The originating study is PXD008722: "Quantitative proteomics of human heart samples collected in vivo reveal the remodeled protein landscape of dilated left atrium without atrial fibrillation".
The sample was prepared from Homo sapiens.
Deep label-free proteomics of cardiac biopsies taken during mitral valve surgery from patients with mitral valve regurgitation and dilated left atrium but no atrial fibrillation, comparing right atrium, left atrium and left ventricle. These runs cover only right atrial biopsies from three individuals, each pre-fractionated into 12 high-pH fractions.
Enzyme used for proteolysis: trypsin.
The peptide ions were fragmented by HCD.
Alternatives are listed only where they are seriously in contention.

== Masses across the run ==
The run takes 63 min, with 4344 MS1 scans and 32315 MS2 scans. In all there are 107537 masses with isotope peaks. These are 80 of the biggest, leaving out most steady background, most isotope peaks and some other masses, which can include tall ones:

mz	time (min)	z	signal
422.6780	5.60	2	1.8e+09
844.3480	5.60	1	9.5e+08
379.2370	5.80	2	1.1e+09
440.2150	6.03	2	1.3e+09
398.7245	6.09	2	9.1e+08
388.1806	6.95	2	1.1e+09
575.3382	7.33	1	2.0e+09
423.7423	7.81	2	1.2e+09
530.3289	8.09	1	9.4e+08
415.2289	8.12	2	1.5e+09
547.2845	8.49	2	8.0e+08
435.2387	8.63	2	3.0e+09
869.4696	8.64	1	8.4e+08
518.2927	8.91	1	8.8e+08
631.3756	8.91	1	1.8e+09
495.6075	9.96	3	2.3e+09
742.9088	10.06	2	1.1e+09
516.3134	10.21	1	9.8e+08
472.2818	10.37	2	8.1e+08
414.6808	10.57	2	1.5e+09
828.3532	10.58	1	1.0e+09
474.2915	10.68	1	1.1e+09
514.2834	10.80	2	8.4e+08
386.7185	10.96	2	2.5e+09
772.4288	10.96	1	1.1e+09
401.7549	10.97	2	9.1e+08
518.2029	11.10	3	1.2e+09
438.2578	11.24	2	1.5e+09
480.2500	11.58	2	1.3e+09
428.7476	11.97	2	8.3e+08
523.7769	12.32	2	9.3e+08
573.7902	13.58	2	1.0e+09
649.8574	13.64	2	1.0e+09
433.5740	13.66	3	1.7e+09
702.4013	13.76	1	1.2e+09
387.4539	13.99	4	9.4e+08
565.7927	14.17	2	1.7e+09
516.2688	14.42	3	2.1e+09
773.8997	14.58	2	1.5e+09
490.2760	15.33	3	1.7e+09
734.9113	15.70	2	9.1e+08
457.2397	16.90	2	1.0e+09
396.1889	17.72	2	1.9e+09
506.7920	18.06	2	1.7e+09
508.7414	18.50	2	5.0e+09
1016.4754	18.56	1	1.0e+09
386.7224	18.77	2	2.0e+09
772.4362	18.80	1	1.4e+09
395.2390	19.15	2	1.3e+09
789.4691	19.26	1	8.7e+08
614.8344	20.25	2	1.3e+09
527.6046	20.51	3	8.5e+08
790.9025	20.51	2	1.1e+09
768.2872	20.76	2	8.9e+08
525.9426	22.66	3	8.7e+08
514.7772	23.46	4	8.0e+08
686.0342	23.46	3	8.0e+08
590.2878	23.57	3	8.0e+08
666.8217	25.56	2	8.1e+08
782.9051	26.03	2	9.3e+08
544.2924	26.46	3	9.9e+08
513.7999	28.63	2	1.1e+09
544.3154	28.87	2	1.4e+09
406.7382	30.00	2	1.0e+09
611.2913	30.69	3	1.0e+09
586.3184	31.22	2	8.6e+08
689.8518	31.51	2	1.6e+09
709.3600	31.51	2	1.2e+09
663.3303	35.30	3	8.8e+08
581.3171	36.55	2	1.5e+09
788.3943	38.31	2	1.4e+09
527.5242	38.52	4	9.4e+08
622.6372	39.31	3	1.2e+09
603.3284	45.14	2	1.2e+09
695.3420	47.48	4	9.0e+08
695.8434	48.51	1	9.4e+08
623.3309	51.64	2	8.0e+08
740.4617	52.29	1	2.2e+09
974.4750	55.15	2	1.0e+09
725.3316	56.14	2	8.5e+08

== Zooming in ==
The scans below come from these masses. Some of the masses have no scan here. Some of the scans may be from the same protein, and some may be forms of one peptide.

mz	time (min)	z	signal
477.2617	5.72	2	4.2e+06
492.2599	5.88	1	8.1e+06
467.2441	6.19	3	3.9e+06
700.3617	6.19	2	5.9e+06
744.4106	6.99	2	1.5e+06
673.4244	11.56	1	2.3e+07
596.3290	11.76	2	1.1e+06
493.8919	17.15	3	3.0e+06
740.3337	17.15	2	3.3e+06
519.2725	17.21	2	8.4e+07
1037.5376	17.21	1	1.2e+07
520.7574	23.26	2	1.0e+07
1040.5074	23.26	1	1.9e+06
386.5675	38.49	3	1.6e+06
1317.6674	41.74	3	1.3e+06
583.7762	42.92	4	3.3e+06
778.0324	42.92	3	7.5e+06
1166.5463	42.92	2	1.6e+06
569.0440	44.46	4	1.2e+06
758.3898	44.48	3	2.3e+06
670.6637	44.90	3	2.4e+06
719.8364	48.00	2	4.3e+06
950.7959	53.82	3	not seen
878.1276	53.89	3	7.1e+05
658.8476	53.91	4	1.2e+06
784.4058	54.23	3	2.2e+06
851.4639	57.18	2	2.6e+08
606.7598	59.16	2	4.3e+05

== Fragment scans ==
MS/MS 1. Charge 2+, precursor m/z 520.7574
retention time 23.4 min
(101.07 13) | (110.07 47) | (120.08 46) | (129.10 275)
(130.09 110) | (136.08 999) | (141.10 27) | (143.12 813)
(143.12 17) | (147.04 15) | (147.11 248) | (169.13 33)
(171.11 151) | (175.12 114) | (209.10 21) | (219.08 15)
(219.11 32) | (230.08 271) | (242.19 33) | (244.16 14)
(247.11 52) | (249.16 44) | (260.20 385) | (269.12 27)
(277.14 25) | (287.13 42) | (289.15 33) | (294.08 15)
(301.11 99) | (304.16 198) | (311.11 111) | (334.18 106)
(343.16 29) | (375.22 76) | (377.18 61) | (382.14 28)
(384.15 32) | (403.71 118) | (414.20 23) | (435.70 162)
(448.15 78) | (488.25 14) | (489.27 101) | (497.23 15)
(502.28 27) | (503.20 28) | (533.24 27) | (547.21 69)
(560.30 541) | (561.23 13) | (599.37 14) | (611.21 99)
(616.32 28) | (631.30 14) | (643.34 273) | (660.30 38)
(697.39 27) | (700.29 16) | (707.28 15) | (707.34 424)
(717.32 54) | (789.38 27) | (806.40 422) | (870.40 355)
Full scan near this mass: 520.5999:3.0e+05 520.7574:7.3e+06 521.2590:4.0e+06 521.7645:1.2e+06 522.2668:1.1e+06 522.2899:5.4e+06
Call: GLYM[+15.9949]ANDLK (confidence 0.99)
Protein: Glutathione S-transferase kappa 1 (GSTK1, Q9Y2Q3)
Annotated peaks: 147.11 y1, 260.20 y2, 375.22 y3, 489.27 y4, 560.30 y5, 707.34 y6, 870.40 y7, 435.70 y7^2, 171.11 b2, 334.18 b3, 129.10 y1-H2O, 130.09 y1-NH3, 242.19 y2-H2O, 643.34 y6-CH4SO, 806.40 y7-CH4SO, 403.71 y7-CH4SO^2, 488.25 b5-CH4SO, 717.32 b7-CH4SO, 143.12 a2, 219.08 internal-M[+15.9949]A, 301.11 internal-AND, 311.11 internal-YM[+15.9949], 343.16 internal-NDL, 382.14 internal-YM[+15.9949]A, 414.20 internal-ANDL, 448.15 internal-M[+15.9949]AND, 136.08 imm(Y)

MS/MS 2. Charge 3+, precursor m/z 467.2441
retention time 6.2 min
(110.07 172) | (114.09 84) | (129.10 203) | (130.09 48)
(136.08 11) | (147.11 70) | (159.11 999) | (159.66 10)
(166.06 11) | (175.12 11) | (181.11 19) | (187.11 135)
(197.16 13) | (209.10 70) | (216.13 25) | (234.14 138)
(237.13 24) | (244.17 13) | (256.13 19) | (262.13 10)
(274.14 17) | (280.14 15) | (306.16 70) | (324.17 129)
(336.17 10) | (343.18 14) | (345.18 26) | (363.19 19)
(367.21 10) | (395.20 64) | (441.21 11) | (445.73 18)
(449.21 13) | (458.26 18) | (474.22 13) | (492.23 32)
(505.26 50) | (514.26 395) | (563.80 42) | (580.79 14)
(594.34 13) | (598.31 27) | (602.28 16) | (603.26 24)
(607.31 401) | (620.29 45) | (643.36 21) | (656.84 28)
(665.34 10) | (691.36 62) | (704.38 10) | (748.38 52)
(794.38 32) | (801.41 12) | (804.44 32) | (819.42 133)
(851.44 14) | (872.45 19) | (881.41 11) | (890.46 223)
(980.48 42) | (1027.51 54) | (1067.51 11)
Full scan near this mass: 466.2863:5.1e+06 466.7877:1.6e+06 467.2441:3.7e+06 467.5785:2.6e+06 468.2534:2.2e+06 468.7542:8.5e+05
Call: SVSVHAAKQEESK (confidence 0.99)
Protein: MICOS complex subunit MIC27 (APOOL, Q6UXV4)
Annotated peaks: 147.11 y1, 234.14 y2, 363.19 y3, 492.23 y4, 620.29 y5, 748.38 y6, 819.42 y7, 890.46 y8, 445.73 y8^2, 1027.51 y9, 514.26 y9^2, 563.80 y10^2, 607.31 y11^2, 656.84 y12^2, 187.11 b2, 274.14 b3, 129.10 y1-H2O, 130.09 y1-NH3, 216.13 y2-H2O, 345.18 y3-H2O, 474.22 y4-H2O, 602.28 y5-H2O, 603.26 y5-NH3, 801.41 y7-H2O, 872.45 y8-H2O, 505.26 y9-H2O^2, 598.31 y11-H2O^2, 256.13 b3-H2O, 159.11 a2, 181.11 internal-HA-CO, 209.10 internal-HA, 237.13 internal-VH, 280.14 internal-HAA, 306.16 internal-SVH-H2O, 324.17 internal-SVH, 395.20 internal-SVHA, 110.07 imm(H)

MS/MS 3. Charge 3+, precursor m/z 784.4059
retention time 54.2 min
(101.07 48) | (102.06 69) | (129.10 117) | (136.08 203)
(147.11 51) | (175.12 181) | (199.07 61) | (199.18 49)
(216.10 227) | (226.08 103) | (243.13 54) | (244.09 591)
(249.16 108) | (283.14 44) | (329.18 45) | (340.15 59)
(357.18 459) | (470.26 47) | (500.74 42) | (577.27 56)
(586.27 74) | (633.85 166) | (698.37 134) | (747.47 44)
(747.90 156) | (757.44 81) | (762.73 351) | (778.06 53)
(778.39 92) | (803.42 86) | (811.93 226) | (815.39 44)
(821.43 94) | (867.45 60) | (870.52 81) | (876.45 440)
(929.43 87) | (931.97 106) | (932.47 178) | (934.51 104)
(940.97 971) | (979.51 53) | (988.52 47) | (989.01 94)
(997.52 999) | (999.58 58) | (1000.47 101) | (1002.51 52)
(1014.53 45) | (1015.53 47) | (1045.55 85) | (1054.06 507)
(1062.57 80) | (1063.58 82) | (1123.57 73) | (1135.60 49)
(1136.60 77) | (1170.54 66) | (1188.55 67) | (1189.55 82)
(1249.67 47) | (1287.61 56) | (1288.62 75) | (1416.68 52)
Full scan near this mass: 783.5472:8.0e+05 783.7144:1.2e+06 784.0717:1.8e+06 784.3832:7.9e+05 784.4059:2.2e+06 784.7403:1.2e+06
Call: NELLEEQVEHIREEVSQLR picked at isotope +1 (confidence 0.99)
Protein: Trafficking kinesin-binding protein 1 (TRAK1, Q9UPV9)
Annotated peaks: 175.12 y1, 633.85 y10^2, 698.37 y11^2, 747.90 y12^2, 811.93 y13^2, 876.45 y14^2, 940.97 y15^2, 997.52 y16^2, 1054.06 y17^2, 244.09 b2, 357.18 b3, 470.26 b4, 1249.67 y10-NH3, 803.42 y13-NH3^2, 867.45 y14-H2O^2, 931.97 y15-H2O^2, 932.47 y15-NH3^2, 988.52 y16-H2O^2, 989.01 y16-NH3^2, 1045.55 y17-NH3^2, 226.08 b2-H2O, 340.15 b3-NH3, 216.10 a2, 329.18 a3, 778.06 precursor-H2O^3, 778.39 precursor-NH3^3, 243.13 internal-EL, 101.07 imm(Q), 102.06 imm(E)

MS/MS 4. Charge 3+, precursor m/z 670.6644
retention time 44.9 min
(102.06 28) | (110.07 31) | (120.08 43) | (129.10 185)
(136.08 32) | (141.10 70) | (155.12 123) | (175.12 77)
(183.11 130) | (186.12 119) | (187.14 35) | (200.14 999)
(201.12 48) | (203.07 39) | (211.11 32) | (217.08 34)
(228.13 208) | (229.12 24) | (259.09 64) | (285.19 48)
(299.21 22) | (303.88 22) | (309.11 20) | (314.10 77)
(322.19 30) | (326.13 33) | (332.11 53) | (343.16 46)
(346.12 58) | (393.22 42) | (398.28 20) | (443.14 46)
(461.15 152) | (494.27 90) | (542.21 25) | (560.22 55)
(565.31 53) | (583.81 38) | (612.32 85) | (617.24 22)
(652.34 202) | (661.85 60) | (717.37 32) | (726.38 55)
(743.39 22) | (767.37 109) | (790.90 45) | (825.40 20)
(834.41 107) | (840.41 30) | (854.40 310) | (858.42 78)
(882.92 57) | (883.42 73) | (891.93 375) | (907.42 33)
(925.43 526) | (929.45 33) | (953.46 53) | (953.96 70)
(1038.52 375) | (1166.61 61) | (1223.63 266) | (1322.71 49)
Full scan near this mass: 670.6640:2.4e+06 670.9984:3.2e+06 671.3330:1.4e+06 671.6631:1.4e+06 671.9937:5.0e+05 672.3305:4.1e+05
Call: NIDSEEVGKIASN[+0.9840]SATAFR (confidence 0.99)
Protein: Collagen alpha-3(VI) chain (COL6A3, P12111)
Annotated peaks: 175.12 y1, 322.19 y2, 393.22 y3, 494.27 y4, 565.31 y5, 652.34 y6, 767.37 y7, 854.40 y8, 925.43 y9, 1038.52 y10, 1166.61 y11, 583.81 y11^2, 1223.63 y12, 612.32 y12^2, 1322.71 y13, 661.85 y13^2, 726.38 y14^2, 790.90 y15^2, 834.41 y16^2, 891.93 y17^2, 228.13 b2, 343.16 b3, 907.42 y9-H2O, 717.37 y14-H2O^2, 825.40 y16-H2O^2, 882.92 y17-H2O^2, 883.42 y17-NH3^2, 211.11 b2-NH3, 326.13 b3-NH3, 542.21 b5-NH3, 200.14 a2, 186.12 internal-GK, 201.12 internal-ID-CO, 203.07 internal-DS, 217.08 internal-SE, 229.12 internal-ID, 259.09 internal-EE, 285.19 internal-VGK, 299.21 internal-GKI, 314.10 internal-DSE-H2O, 332.11 internal-DSE, 346.12 internal-SEE, 398.28 internal-VGKI, 461.15 internal-DSEE, 102.06 imm(E), 120.08 imm(F)

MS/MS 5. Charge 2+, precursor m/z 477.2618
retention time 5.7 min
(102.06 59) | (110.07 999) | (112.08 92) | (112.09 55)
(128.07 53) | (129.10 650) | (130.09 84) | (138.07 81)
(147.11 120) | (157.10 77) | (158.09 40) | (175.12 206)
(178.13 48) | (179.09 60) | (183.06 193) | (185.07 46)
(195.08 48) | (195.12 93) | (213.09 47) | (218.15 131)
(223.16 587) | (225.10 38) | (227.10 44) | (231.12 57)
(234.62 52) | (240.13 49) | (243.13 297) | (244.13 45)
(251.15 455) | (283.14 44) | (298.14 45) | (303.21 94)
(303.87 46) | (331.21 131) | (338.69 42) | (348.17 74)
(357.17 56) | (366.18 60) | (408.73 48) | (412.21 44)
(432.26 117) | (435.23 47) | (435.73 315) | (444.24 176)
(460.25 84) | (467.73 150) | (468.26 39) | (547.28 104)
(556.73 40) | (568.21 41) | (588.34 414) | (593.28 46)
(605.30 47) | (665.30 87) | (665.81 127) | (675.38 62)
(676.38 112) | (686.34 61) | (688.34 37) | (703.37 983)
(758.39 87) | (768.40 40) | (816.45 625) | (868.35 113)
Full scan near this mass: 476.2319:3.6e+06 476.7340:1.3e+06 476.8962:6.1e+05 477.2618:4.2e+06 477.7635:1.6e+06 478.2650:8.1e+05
Call: HLDKEVGR (confidence 0.99)
Protein: Protein furry homolog-like (FRYL, O94915) (or a close relative)
Annotated peaks: 175.12 y1, 331.21 y3, 460.25 y4, 588.34 y5, 703.37 y6, 816.45 y7, 408.73 y7^2, 251.15 b2, 366.18 b3, 158.09 y1-NH3, 686.34 y6-NH3, 348.17 b3-H2O, 605.30 b5-H2O, 223.16 a2, 468.26 precursor-H2O^2, 129.10 internal-VG-CO, 157.10 internal-VG, 244.13 internal-DK, 102.06 imm(E), 110.07 imm(H), 112.09 imm(R-NH3)

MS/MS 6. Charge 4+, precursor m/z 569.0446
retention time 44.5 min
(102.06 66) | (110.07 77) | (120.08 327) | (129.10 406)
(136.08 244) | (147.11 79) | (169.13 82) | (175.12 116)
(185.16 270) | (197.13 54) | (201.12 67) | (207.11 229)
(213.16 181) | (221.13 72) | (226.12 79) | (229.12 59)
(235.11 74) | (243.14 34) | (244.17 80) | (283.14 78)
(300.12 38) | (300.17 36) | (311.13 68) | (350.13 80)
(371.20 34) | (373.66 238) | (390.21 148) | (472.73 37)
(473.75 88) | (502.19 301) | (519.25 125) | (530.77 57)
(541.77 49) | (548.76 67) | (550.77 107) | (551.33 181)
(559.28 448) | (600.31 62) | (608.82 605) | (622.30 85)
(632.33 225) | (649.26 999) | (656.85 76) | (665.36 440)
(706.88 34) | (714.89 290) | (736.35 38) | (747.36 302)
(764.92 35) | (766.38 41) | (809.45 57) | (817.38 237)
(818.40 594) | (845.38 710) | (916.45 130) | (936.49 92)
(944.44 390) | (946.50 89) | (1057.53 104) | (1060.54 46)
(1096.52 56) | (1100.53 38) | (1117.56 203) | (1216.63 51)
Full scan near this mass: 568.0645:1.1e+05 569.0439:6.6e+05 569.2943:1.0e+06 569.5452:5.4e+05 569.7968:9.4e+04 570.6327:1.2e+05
Call: DRDDFPVVLVGNKADLESQR (confidence 0.99)
Protein: Ras-related protein R-Ras (RRAS, P10301)
Annotated peaks: 175.12 y1, 390.21 y3, 519.25 y4, 632.33 y5, 747.36 y6, 818.40 y7, 946.50 y8, 473.75 y8^2, 1060.54 y9, 530.77 y9^2, 1117.56 y10, 559.28 y10^2, 1216.63 y11, 608.82 y11^2, 665.36 y12^2, 714.89 y13^2, 502.19 b4, 649.26 b5, 373.66 b6^2, 845.38 b7, 944.44 b8, 472.73 b8^2, 1057.53 b9, 1100.53 y10-NH3, 550.77 y10-NH3^2, 600.31 y11-NH3^2, 656.85 y12-NH3^2, 817.38 a7, 916.45 a8, 169.13 internal-PV-CO, 185.16 internal-VL-CO, 197.13 internal-PV, 201.12 internal-DL-CO, 213.16 internal-VL, 229.12 internal-DL, 243.14 internal-NK, 300.17 internal-GNK, 371.20 internal-GNKA, 102.06 imm(E), 120.08 imm(F)
Probably mixed in: AYDLFC[+57.0215]GLEQHGAPK/3 at m/z 569.27, with 147.11 y1, 235.11 b2, 244.17 y2, 350.13 b3, 766.38 y7, 936.49 y9, 1096.52 y10

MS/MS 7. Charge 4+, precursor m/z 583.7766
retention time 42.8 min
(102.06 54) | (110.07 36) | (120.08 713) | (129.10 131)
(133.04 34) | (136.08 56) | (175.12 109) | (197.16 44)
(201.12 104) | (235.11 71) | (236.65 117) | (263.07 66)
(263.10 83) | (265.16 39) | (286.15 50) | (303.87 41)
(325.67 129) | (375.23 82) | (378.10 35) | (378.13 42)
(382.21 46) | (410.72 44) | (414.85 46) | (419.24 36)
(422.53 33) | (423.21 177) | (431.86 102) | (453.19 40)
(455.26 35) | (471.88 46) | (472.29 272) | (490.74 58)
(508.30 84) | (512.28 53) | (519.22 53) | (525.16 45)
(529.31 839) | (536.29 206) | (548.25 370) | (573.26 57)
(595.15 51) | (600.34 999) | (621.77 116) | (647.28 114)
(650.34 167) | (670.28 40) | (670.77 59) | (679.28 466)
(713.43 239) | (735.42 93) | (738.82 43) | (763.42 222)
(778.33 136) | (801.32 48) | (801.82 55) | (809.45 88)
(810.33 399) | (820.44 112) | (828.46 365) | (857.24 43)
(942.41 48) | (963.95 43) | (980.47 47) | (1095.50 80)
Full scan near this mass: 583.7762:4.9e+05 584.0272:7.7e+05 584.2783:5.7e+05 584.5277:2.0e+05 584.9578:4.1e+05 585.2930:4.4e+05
Call: REHINLGC[+57.0215]DM[+15.9949]DFDIAGPSIR (confidence 0.99)
Protein: Non-selective voltage-gated ion channel VDAC1 (VDAC1, P21796)
Annotated peaks: 175.12 y1, 375.23 y3, 472.29 y4, 236.65 y4^2, 529.31 y5, 265.16 y5^2, 600.34 y6, 713.43 y7, 828.46 y8, 286.15 b2, 423.21 b3, 536.29 b4, 650.34 b5, 325.67 b5^2, 763.42 b6, 382.21 b6^2, 820.44 b7, 410.72 b7^2, 980.47 b8, 490.74 b8^2, 1095.50 b9, 548.25 b9^2, 621.77 b10^2, 414.85 b10^3, 679.28 b11^2, 453.19 b11^3, 810.33 b13^2, 455.26 y4-NH3, 512.28 y5-NH3, 670.28 b11-H2O^2, 670.77 b11-NH3^2, 801.32 b13-H2O^2, 801.82 b13-NH3^2, 508.30 a4, 735.42 a6, 201.12 internal-SI, 235.11 internal-DF-CO, 263.07 internal-DM[+15.9949], 263.10 internal-DF, 378.10 internal-DM[+15.9949]D, 378.13 internal-DFD, 525.16 internal-DM[+15.9949]DF, 102.06 imm(E), 110.07 imm(H), 120.08 imm(F), 133.04 imm(C(cam))

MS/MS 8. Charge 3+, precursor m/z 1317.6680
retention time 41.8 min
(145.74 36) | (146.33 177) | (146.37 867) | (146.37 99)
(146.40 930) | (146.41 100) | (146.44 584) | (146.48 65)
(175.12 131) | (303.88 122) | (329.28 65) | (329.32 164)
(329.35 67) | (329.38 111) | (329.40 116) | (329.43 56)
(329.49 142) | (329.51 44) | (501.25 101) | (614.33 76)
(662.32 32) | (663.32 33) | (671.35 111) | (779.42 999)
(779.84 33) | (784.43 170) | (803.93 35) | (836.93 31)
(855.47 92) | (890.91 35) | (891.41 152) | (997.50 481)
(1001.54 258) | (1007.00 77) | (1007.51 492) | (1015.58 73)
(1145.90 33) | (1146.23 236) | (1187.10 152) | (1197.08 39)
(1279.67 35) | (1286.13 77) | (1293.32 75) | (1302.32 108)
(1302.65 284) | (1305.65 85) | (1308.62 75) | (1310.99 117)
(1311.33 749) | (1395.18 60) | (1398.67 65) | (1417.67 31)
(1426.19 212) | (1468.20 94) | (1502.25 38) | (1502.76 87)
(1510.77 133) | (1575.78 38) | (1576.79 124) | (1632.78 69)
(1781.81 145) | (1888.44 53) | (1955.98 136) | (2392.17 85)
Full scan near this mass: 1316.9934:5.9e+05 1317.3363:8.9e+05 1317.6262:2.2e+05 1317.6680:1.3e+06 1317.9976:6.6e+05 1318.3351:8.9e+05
Call: VTALEQASEPPRPAEHLEPSHDAGREEAATTALAGLAR picked at isotope +2 (confidence 0.60); alternatively none of these (confidence 0.40)
Protein: Multimerin-2 (MMRN2, Q9H8L6), if the peptide is right
Annotated peaks: 175.12 y1, 1015.58 y11, 779.42 y16^2, 836.93 y17^2, 997.50 y20^2, 1187.10 y23^2, 1510.77 y29^2, 1279.67 b12, 1576.79 b15, 1955.98 b18, 2392.17 b22, 1502.25 y29-NH3^2, 1310.99 precursor-H2O^3, 1311.33 precursor-NH3^3, 1502.76 y29-NH3^2 13C

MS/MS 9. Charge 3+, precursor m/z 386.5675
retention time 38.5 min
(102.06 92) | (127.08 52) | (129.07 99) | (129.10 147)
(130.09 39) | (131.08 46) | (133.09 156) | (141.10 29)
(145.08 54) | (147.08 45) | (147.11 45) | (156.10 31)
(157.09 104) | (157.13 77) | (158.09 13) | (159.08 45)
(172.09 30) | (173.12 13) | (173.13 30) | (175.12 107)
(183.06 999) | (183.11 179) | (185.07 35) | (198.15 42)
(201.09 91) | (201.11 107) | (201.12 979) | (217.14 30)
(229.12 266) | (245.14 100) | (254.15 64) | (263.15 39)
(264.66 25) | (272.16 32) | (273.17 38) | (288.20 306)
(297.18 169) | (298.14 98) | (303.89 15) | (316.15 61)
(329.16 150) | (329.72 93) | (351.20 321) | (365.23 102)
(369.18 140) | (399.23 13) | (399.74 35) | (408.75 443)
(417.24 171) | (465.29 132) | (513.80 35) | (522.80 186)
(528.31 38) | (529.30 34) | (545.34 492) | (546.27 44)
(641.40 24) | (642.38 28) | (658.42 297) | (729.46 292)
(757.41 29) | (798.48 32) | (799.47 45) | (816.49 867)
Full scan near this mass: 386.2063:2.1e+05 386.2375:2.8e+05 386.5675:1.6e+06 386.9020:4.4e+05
Call: LDISAIKEIR (confidence 0.99)
Protein: Inactive phospholipase C-like protein 1 (PLCL1, Q15111)
Annotated peaks: 175.12 y1, 288.20 y2, 417.24 y3, 545.34 y4, 273.17 y4^2, 658.42 y5, 329.72 y5^2, 729.46 y6, 365.23 y6^2, 816.49 y7, 408.75 y7^2, 465.29 y8^2, 522.80 y9^2, 229.12 b2, 158.09 y1-NH3, 399.23 y3-H2O, 528.31 y4-NH3, 264.66 y4-NH3^2, 641.40 y5-NH3, 798.48 y7-H2O, 799.47 y7-NH3, 399.74 y7-H2O^2, 513.80 y9-H2O^2, 201.12 a2, 131.08 internal-SA-CO, 159.08 internal-SA, 254.15 internal-ISA-H2O, 272.16 internal-ISA, 298.14 internal-DIS-H2O, 316.15 internal-DIS, 102.06 imm(E)

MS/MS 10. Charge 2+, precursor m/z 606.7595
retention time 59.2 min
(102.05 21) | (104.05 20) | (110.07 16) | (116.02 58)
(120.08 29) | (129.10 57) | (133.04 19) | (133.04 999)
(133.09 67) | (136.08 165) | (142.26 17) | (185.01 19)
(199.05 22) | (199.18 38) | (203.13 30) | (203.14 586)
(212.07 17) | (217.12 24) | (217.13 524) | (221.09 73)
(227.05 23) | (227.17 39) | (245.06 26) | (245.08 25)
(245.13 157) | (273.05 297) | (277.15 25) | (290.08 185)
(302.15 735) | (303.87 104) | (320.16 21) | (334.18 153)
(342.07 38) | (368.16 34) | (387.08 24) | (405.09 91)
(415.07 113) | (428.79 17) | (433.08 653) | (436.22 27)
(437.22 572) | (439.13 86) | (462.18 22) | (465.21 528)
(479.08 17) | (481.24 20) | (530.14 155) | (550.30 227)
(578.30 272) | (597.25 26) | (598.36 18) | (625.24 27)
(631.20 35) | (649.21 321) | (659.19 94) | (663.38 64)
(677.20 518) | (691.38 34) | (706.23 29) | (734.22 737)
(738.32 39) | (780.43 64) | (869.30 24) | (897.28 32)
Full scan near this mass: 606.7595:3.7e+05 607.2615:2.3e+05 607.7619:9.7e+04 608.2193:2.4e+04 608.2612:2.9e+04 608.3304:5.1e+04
Call: no confident match

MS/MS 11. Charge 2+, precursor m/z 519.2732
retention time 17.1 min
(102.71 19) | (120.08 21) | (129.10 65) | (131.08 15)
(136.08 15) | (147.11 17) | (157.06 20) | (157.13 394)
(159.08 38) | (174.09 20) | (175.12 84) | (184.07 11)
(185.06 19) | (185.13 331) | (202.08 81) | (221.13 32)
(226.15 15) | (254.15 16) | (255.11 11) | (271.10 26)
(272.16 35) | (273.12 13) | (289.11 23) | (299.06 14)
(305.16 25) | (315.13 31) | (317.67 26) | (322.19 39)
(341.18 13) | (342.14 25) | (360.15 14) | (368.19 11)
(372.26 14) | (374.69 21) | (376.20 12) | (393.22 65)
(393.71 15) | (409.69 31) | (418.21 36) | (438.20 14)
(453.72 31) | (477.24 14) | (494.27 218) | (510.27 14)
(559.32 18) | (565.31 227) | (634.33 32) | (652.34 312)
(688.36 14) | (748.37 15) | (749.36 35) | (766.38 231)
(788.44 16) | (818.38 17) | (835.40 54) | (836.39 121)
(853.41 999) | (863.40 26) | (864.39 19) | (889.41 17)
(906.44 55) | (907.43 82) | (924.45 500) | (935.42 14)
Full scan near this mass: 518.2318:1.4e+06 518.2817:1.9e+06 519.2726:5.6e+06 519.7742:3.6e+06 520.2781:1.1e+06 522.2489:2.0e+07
Relative to scan 4, the neutral mass is about 972.44 Da lighter. The peaks in common include that scan's y1, y2, y3, y4, y5 and y6.
Call: IASNSATAFR (confidence 0.99)
Protein: Collagen alpha-3(VI) chain (COL6A3, P12111)
Annotated peaks: 175.12 y1, 322.19 y2, 393.22 y3, 494.27 y4, 565.31 y5, 652.34 y6, 766.38 y7, 853.41 y8, 924.45 y9, 185.13 b2, 272.16 b3, 305.16 y2-NH3, 376.20 y3-NH3, 477.24 y4-NH3, 634.33 y6-H2O, 317.67 y6-H2O^2, 748.37 y7-H2O, 749.36 y7-NH3, 374.69 y7-H2O^2, 835.40 y8-H2O, 836.39 y8-NH3, 418.21 y8-H2O^2, 906.44 y9-H2O, 907.43 y9-NH3, 453.72 y9-H2O^2, 254.15 b3-H2O, 368.19 b4-H2O, 157.13 a2, 510.27 precursor-H2O^2, 131.08 internal-AS-CO, 159.08 internal-AS, 174.09 internal-SN-CO, 184.07 internal-SN-H2O, 202.08 internal-SN, 255.11 internal-ASN-H2O, 271.10 internal-SNS-H2O, 273.12 internal-ASN, 289.11 internal-SNS, 360.15 internal-ASNS, 120.08 imm(F)

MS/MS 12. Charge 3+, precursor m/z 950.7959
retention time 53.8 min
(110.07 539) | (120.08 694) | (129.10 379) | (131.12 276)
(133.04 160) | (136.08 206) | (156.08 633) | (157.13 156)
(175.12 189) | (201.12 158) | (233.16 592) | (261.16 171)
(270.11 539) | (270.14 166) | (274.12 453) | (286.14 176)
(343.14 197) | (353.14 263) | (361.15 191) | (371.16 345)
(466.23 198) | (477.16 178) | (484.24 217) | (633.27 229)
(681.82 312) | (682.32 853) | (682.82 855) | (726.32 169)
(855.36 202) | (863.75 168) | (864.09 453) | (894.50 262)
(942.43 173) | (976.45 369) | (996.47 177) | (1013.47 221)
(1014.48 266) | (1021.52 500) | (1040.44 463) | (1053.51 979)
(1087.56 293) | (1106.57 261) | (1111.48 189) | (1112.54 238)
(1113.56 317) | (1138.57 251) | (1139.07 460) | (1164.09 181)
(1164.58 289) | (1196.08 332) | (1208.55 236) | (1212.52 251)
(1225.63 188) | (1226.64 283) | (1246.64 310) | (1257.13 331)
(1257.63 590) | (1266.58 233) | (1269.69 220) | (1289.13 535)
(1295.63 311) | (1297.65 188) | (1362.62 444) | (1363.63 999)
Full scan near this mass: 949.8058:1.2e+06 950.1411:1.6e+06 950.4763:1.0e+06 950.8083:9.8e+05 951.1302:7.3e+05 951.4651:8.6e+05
Call: IC[+57.0215]SVDGIPARLDILDTAGQEEFGAM[+15.9949]R (confidence 0.90)
Protein: Ras-related protein R-Ras (RRAS, P10301)
Annotated peaks: 175.12 y1, 726.32 y6, 855.36 y7, 1040.44 y9, 1111.48 y10, 1212.52 y11, 1053.51 y19^2, 1138.57 y21^2, 1196.08 y22^2, 1289.13 y24^2, 274.12 b2, 361.15 b3, 1297.65 b12, 976.45 y9-CH4SO, 996.47 y18-NH3^2, 1021.52 y19-CH4SO^2, 1106.57 y21-CH4SO^2, 1164.09 y22-CH4SO^2, 1257.13 y24-CH4SO^2, 343.14 b3-H2O, 286.14 internal-DGI, 120.08 imm(F), 133.04 imm(C(cam)), 1139.07 y21^2 13C, 1164.58 y22-CH4SO^2 13C, 1257.63 y24-CH4SO^2 13C

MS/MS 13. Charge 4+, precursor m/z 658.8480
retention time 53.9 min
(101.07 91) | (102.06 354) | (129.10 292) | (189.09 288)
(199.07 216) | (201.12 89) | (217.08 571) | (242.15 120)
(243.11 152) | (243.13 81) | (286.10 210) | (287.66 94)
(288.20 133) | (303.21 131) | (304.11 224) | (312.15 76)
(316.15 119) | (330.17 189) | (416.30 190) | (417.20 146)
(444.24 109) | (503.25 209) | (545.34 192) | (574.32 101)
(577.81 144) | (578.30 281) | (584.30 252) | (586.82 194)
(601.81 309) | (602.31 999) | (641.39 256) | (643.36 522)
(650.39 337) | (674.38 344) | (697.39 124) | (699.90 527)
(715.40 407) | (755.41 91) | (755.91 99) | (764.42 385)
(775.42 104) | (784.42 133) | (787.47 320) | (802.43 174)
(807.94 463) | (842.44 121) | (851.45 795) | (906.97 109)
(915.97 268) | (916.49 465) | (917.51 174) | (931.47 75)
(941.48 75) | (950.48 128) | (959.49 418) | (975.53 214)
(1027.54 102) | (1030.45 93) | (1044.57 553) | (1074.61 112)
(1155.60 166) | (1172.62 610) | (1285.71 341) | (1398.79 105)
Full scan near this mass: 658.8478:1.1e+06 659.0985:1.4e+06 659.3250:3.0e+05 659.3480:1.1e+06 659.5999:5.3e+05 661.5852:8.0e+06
Call: ASKSEVLSESSELLQQELEELRK (confidence 0.99)
Protein: Thyroid receptor-interacting protein 11 (TRIP11, Q15643)
Annotated peaks: 303.21 y2, 416.30 y3, 545.34 y4, 674.38 y5, 787.47 y6, 1044.57 y8, 1172.62 y9, 586.82 y9^2, 1285.71 y10, 643.36 y10^2, 1398.79 y11, 699.90 y11^2, 764.42 y12^2, 807.94 y13^2, 851.45 y14^2, 915.97 y15^2, 959.49 y16^2, 503.25 b5, 602.31 b6, 715.40 b7, 802.43 b8, 931.47 b9, 129.10 y1-H2O, 1027.54 y8-NH3, 1155.60 y9-NH3, 577.81 y9-H2O^2, 578.30 y9-NH3^2, 755.41 y12-H2O^2, 755.91 y12-NH3^2, 842.44 y14-H2O^2, 906.97 y15-H2O^2, 950.48 y16-H2O^2, 584.30 b6-H2O, 697.39 b7-H2O, 784.42 b8-H2O, 574.32 a6, 189.09 internal-SE-CO, 199.07 internal-SE-H2O, 201.12 internal-LS, 217.08 internal-SE, 242.15 internal-LQ, 243.13 internal-EL, 286.10 internal-SES-H2O, 304.11 internal-SES, 312.15 internal-LSE-H2O, 316.15 internal-SEV, 330.17 internal-LSE, 417.20 internal-LSES, 444.24 internal-KSEV, 101.07 imm(Q), 102.06 imm(E)

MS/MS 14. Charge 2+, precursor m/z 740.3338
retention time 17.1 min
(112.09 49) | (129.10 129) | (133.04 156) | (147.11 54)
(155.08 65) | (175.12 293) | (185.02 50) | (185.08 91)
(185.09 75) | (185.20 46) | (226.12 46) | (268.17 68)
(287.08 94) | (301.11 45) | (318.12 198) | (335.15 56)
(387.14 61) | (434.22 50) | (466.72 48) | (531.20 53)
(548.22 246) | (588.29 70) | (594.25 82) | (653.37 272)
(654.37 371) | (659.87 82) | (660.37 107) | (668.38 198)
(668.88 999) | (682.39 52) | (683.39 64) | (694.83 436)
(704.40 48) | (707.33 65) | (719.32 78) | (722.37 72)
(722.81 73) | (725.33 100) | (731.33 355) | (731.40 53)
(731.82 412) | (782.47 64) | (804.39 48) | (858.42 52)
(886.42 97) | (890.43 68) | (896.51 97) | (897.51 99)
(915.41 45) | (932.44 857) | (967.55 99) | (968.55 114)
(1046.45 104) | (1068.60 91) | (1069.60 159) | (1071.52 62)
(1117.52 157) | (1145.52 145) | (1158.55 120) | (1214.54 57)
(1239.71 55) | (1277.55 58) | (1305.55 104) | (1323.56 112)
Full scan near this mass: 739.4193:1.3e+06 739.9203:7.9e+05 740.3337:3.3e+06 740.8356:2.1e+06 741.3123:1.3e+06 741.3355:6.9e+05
Call: GSC[+57.0215]SRPQLC[+57.0215]VC[+57.0215]R (confidence 0.99)
Protein: Latent-transforming growth factor beta-binding protein 2 (LTBP2, Q14767)
Annotated peaks: 175.12 y1, 335.15 y2, 434.22 y3, 594.25 y4, 707.33 y5, 932.44 y7, 466.72 y7^2, 588.29 y9^2, 548.22 b5, 886.42 b8, 1046.45 b9, 1145.52 b10, 1305.55 b11, 318.12 y2-NH3, 915.41 y7-NH3, 1071.52 y8-NH3, 1158.55 y9-NH3, 287.08 b3-H2O, 531.20 b5-NH3, 858.42 a8, 1117.52 a10, 1277.55 a11, 731.33 precursor-H2O^2, 731.82 precursor-NH3^2, 226.12 internal-PQ, 112.09 imm(R-NH3), 133.04 imm(C(cam))

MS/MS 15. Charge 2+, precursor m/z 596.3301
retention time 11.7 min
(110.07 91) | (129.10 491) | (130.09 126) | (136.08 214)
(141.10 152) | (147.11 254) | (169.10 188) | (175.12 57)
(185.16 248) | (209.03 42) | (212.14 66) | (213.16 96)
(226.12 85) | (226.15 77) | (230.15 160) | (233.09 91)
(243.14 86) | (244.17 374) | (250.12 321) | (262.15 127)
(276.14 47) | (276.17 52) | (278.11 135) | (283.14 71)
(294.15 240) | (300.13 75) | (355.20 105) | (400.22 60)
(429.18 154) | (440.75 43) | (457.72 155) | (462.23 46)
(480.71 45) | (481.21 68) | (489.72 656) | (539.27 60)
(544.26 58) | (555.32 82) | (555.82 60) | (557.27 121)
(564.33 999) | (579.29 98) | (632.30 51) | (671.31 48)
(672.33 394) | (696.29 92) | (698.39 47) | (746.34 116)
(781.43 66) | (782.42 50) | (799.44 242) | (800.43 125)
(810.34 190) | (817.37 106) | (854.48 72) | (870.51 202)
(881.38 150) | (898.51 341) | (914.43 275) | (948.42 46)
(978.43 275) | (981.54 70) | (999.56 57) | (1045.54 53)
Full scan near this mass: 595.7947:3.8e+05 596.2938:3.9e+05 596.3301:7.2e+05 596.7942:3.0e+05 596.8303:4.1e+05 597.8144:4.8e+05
Call: IRNISNTVM[+15.9949]K (confidence 0.90)
Protein: Heat shock 70 kDa protein 14 (HSPA14, Q0VDF9)
Annotated peaks: 147.11 y1, 294.15 y2, 698.39 b6, 799.44 b7, 400.22 b7^2, 898.51 b8, 1045.54 b9, 129.10 y1-H2O, 130.09 y1-NH3, 230.15 y2-CH4SO, 276.14 y2-H2O, 781.43 b7-H2O, 782.42 b7-NH3, 440.75 b8-H2O^2, 981.54 b9-CH4SO, 870.51 a8, 564.33 precursor-CH4SO^2

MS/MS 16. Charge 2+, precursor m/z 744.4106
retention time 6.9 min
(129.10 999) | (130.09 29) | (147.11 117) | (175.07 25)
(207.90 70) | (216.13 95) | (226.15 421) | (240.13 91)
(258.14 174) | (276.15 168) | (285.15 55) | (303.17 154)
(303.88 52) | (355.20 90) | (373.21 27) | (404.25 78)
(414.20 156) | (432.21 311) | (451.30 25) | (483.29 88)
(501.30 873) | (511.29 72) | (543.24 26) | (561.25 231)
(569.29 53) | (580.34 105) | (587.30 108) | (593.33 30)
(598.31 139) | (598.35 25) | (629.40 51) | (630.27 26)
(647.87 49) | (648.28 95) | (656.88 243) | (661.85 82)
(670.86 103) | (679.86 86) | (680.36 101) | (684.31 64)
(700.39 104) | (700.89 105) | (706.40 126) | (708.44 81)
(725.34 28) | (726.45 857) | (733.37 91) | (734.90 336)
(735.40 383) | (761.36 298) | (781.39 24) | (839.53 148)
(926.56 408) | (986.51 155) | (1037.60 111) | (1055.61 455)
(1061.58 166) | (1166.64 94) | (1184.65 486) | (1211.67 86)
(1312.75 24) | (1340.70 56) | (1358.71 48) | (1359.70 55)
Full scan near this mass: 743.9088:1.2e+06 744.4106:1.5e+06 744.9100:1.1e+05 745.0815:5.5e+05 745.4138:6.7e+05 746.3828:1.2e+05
Call: SSKEESLPKPKEK picked at isotope +1 (confidence 0.99)
Protein: MICOS complex subunit MIC27 (APOOL, Q6UXV4)
Annotated peaks: 147.11 y1, 276.15 y2, 404.25 y3, 501.30 y4, 629.40 y5, 726.45 y6, 839.53 y7, 926.56 y8, 1055.61 y9, 1184.65 y10, 1312.75 y11, 656.88 y11^2, 700.39 y12^2, 175.07 b2, 303.17 b3, 432.21 b4, 561.25 b5, 648.28 b6, 761.36 b7, 986.51 b9, 1211.67 b11, 1340.70 b12, 670.86 b12^2, 129.10 y1-H2O, 130.09 y1-NH3, 258.14 y2-H2O, 483.29 y4-H2O, 708.44 y6-H2O, 1037.60 y9-H2O, 1166.64 y10-H2O, 647.87 y11-H2O^2, 285.15 b3-H2O, 414.20 b4-H2O, 543.24 b5-H2O, 630.27 b6-H2O, 661.85 b12-H2O^2, 733.37 a7, 734.90 precursor-H2O^2, 216.13 internal-SK, 226.15 internal-PK, 355.20 internal-PKE, 451.30 internal-PKPK, 580.34 internal-PKPKE, 700.89 y12^2 13C, 735.40 precursor-H2O^2 13C

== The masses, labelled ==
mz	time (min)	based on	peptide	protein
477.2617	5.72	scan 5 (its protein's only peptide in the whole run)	HLDKEVGR	FRYL (or a close relative) (rests on one peptide)
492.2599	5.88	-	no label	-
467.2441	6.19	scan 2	SVSVHAAKQEESK	APOOL
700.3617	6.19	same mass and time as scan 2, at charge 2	SVSVHAAKQEESK	APOOL
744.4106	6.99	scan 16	SSKEESLPKPKEK picked at isotope +1	APOOL
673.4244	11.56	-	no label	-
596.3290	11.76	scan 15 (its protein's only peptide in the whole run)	IRNISNTVM[+15.9949]K	HSPA14 (rests on one peptide)
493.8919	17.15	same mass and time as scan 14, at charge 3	GSC[+57.0215]SRPQLC[+57.0215]VC[+57.0215]R	LTBP2
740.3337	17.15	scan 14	GSC[+57.0215]SRPQLC[+57.0215]VC[+57.0215]R	LTBP2
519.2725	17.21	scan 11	IASNSATAFR	COL6A3
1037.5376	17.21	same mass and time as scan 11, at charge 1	IASNSATAFR	COL6A3
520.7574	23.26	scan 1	GLYM[+15.9949]ANDLK	GSTK1
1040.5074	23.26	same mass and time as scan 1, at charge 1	GLYM[+15.9949]ANDLK	GSTK1
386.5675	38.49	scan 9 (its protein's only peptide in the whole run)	LDISAIKEIR	PLCL1 (rests on one peptide)
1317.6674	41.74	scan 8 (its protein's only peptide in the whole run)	VTALEQASEPPRPAEHLEPSHDAGREEAATTALAGLAR picked at isotope +2 (uncertain)	MMRN2, if the peptide is right (rests on one peptide)
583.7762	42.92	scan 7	REHINLGC[+57.0215]DM[+15.9949]DFDIAGPSIR	VDAC1
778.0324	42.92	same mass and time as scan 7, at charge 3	REHINLGC[+57.0215]DM[+15.9949]DFDIAGPSIR	VDAC1
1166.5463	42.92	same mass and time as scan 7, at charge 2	REHINLGC[+57.0215]DM[+15.9949]DFDIAGPSIR	VDAC1
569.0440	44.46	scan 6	DRDDFPVVLVGNKADLESQR	RRAS
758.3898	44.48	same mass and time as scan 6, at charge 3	DRDDFPVVLVGNKADLESQR	RRAS
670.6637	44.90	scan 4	NIDSEEVGKIASN[+0.9840]SATAFR	COL6A3
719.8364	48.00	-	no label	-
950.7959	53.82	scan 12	IC[+57.0215]SVDGIPARLDILDTAGQEEFGAM[+15.9949]R	RRAS
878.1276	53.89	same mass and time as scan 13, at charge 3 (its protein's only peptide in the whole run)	ASKSEVLSESSELLQQELEELRK	TRIP11 (rests on one peptide)
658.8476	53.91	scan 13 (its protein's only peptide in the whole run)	ASKSEVLSESSELLQQELEELRK	TRIP11 (rests on one peptide)
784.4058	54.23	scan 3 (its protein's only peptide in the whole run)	NELLEEQVEHIREEVSQLR picked at isotope +1	TRAK1 (rests on one peptide)
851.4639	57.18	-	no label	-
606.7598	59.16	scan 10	no label	-

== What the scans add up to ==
- Scans 2 and 16: 2 peptides of MICOS complex subunit MIC27 (APOOL, Q6UXV4). These scans cover residues 20-32 and 186-198 of its 268 residues.
- Scans 4 and 11: 2 peptides of Collagen alpha-3(VI) chain (COL6A3, P12111). These scans cover residues 1780-1798 of its 3177 residues.
- Scans 6 and 12: 2 peptides of Ras-related protein R-Ras (RRAS, P10301). These scans cover residues 69-94 and 131-150 of its 218 residues.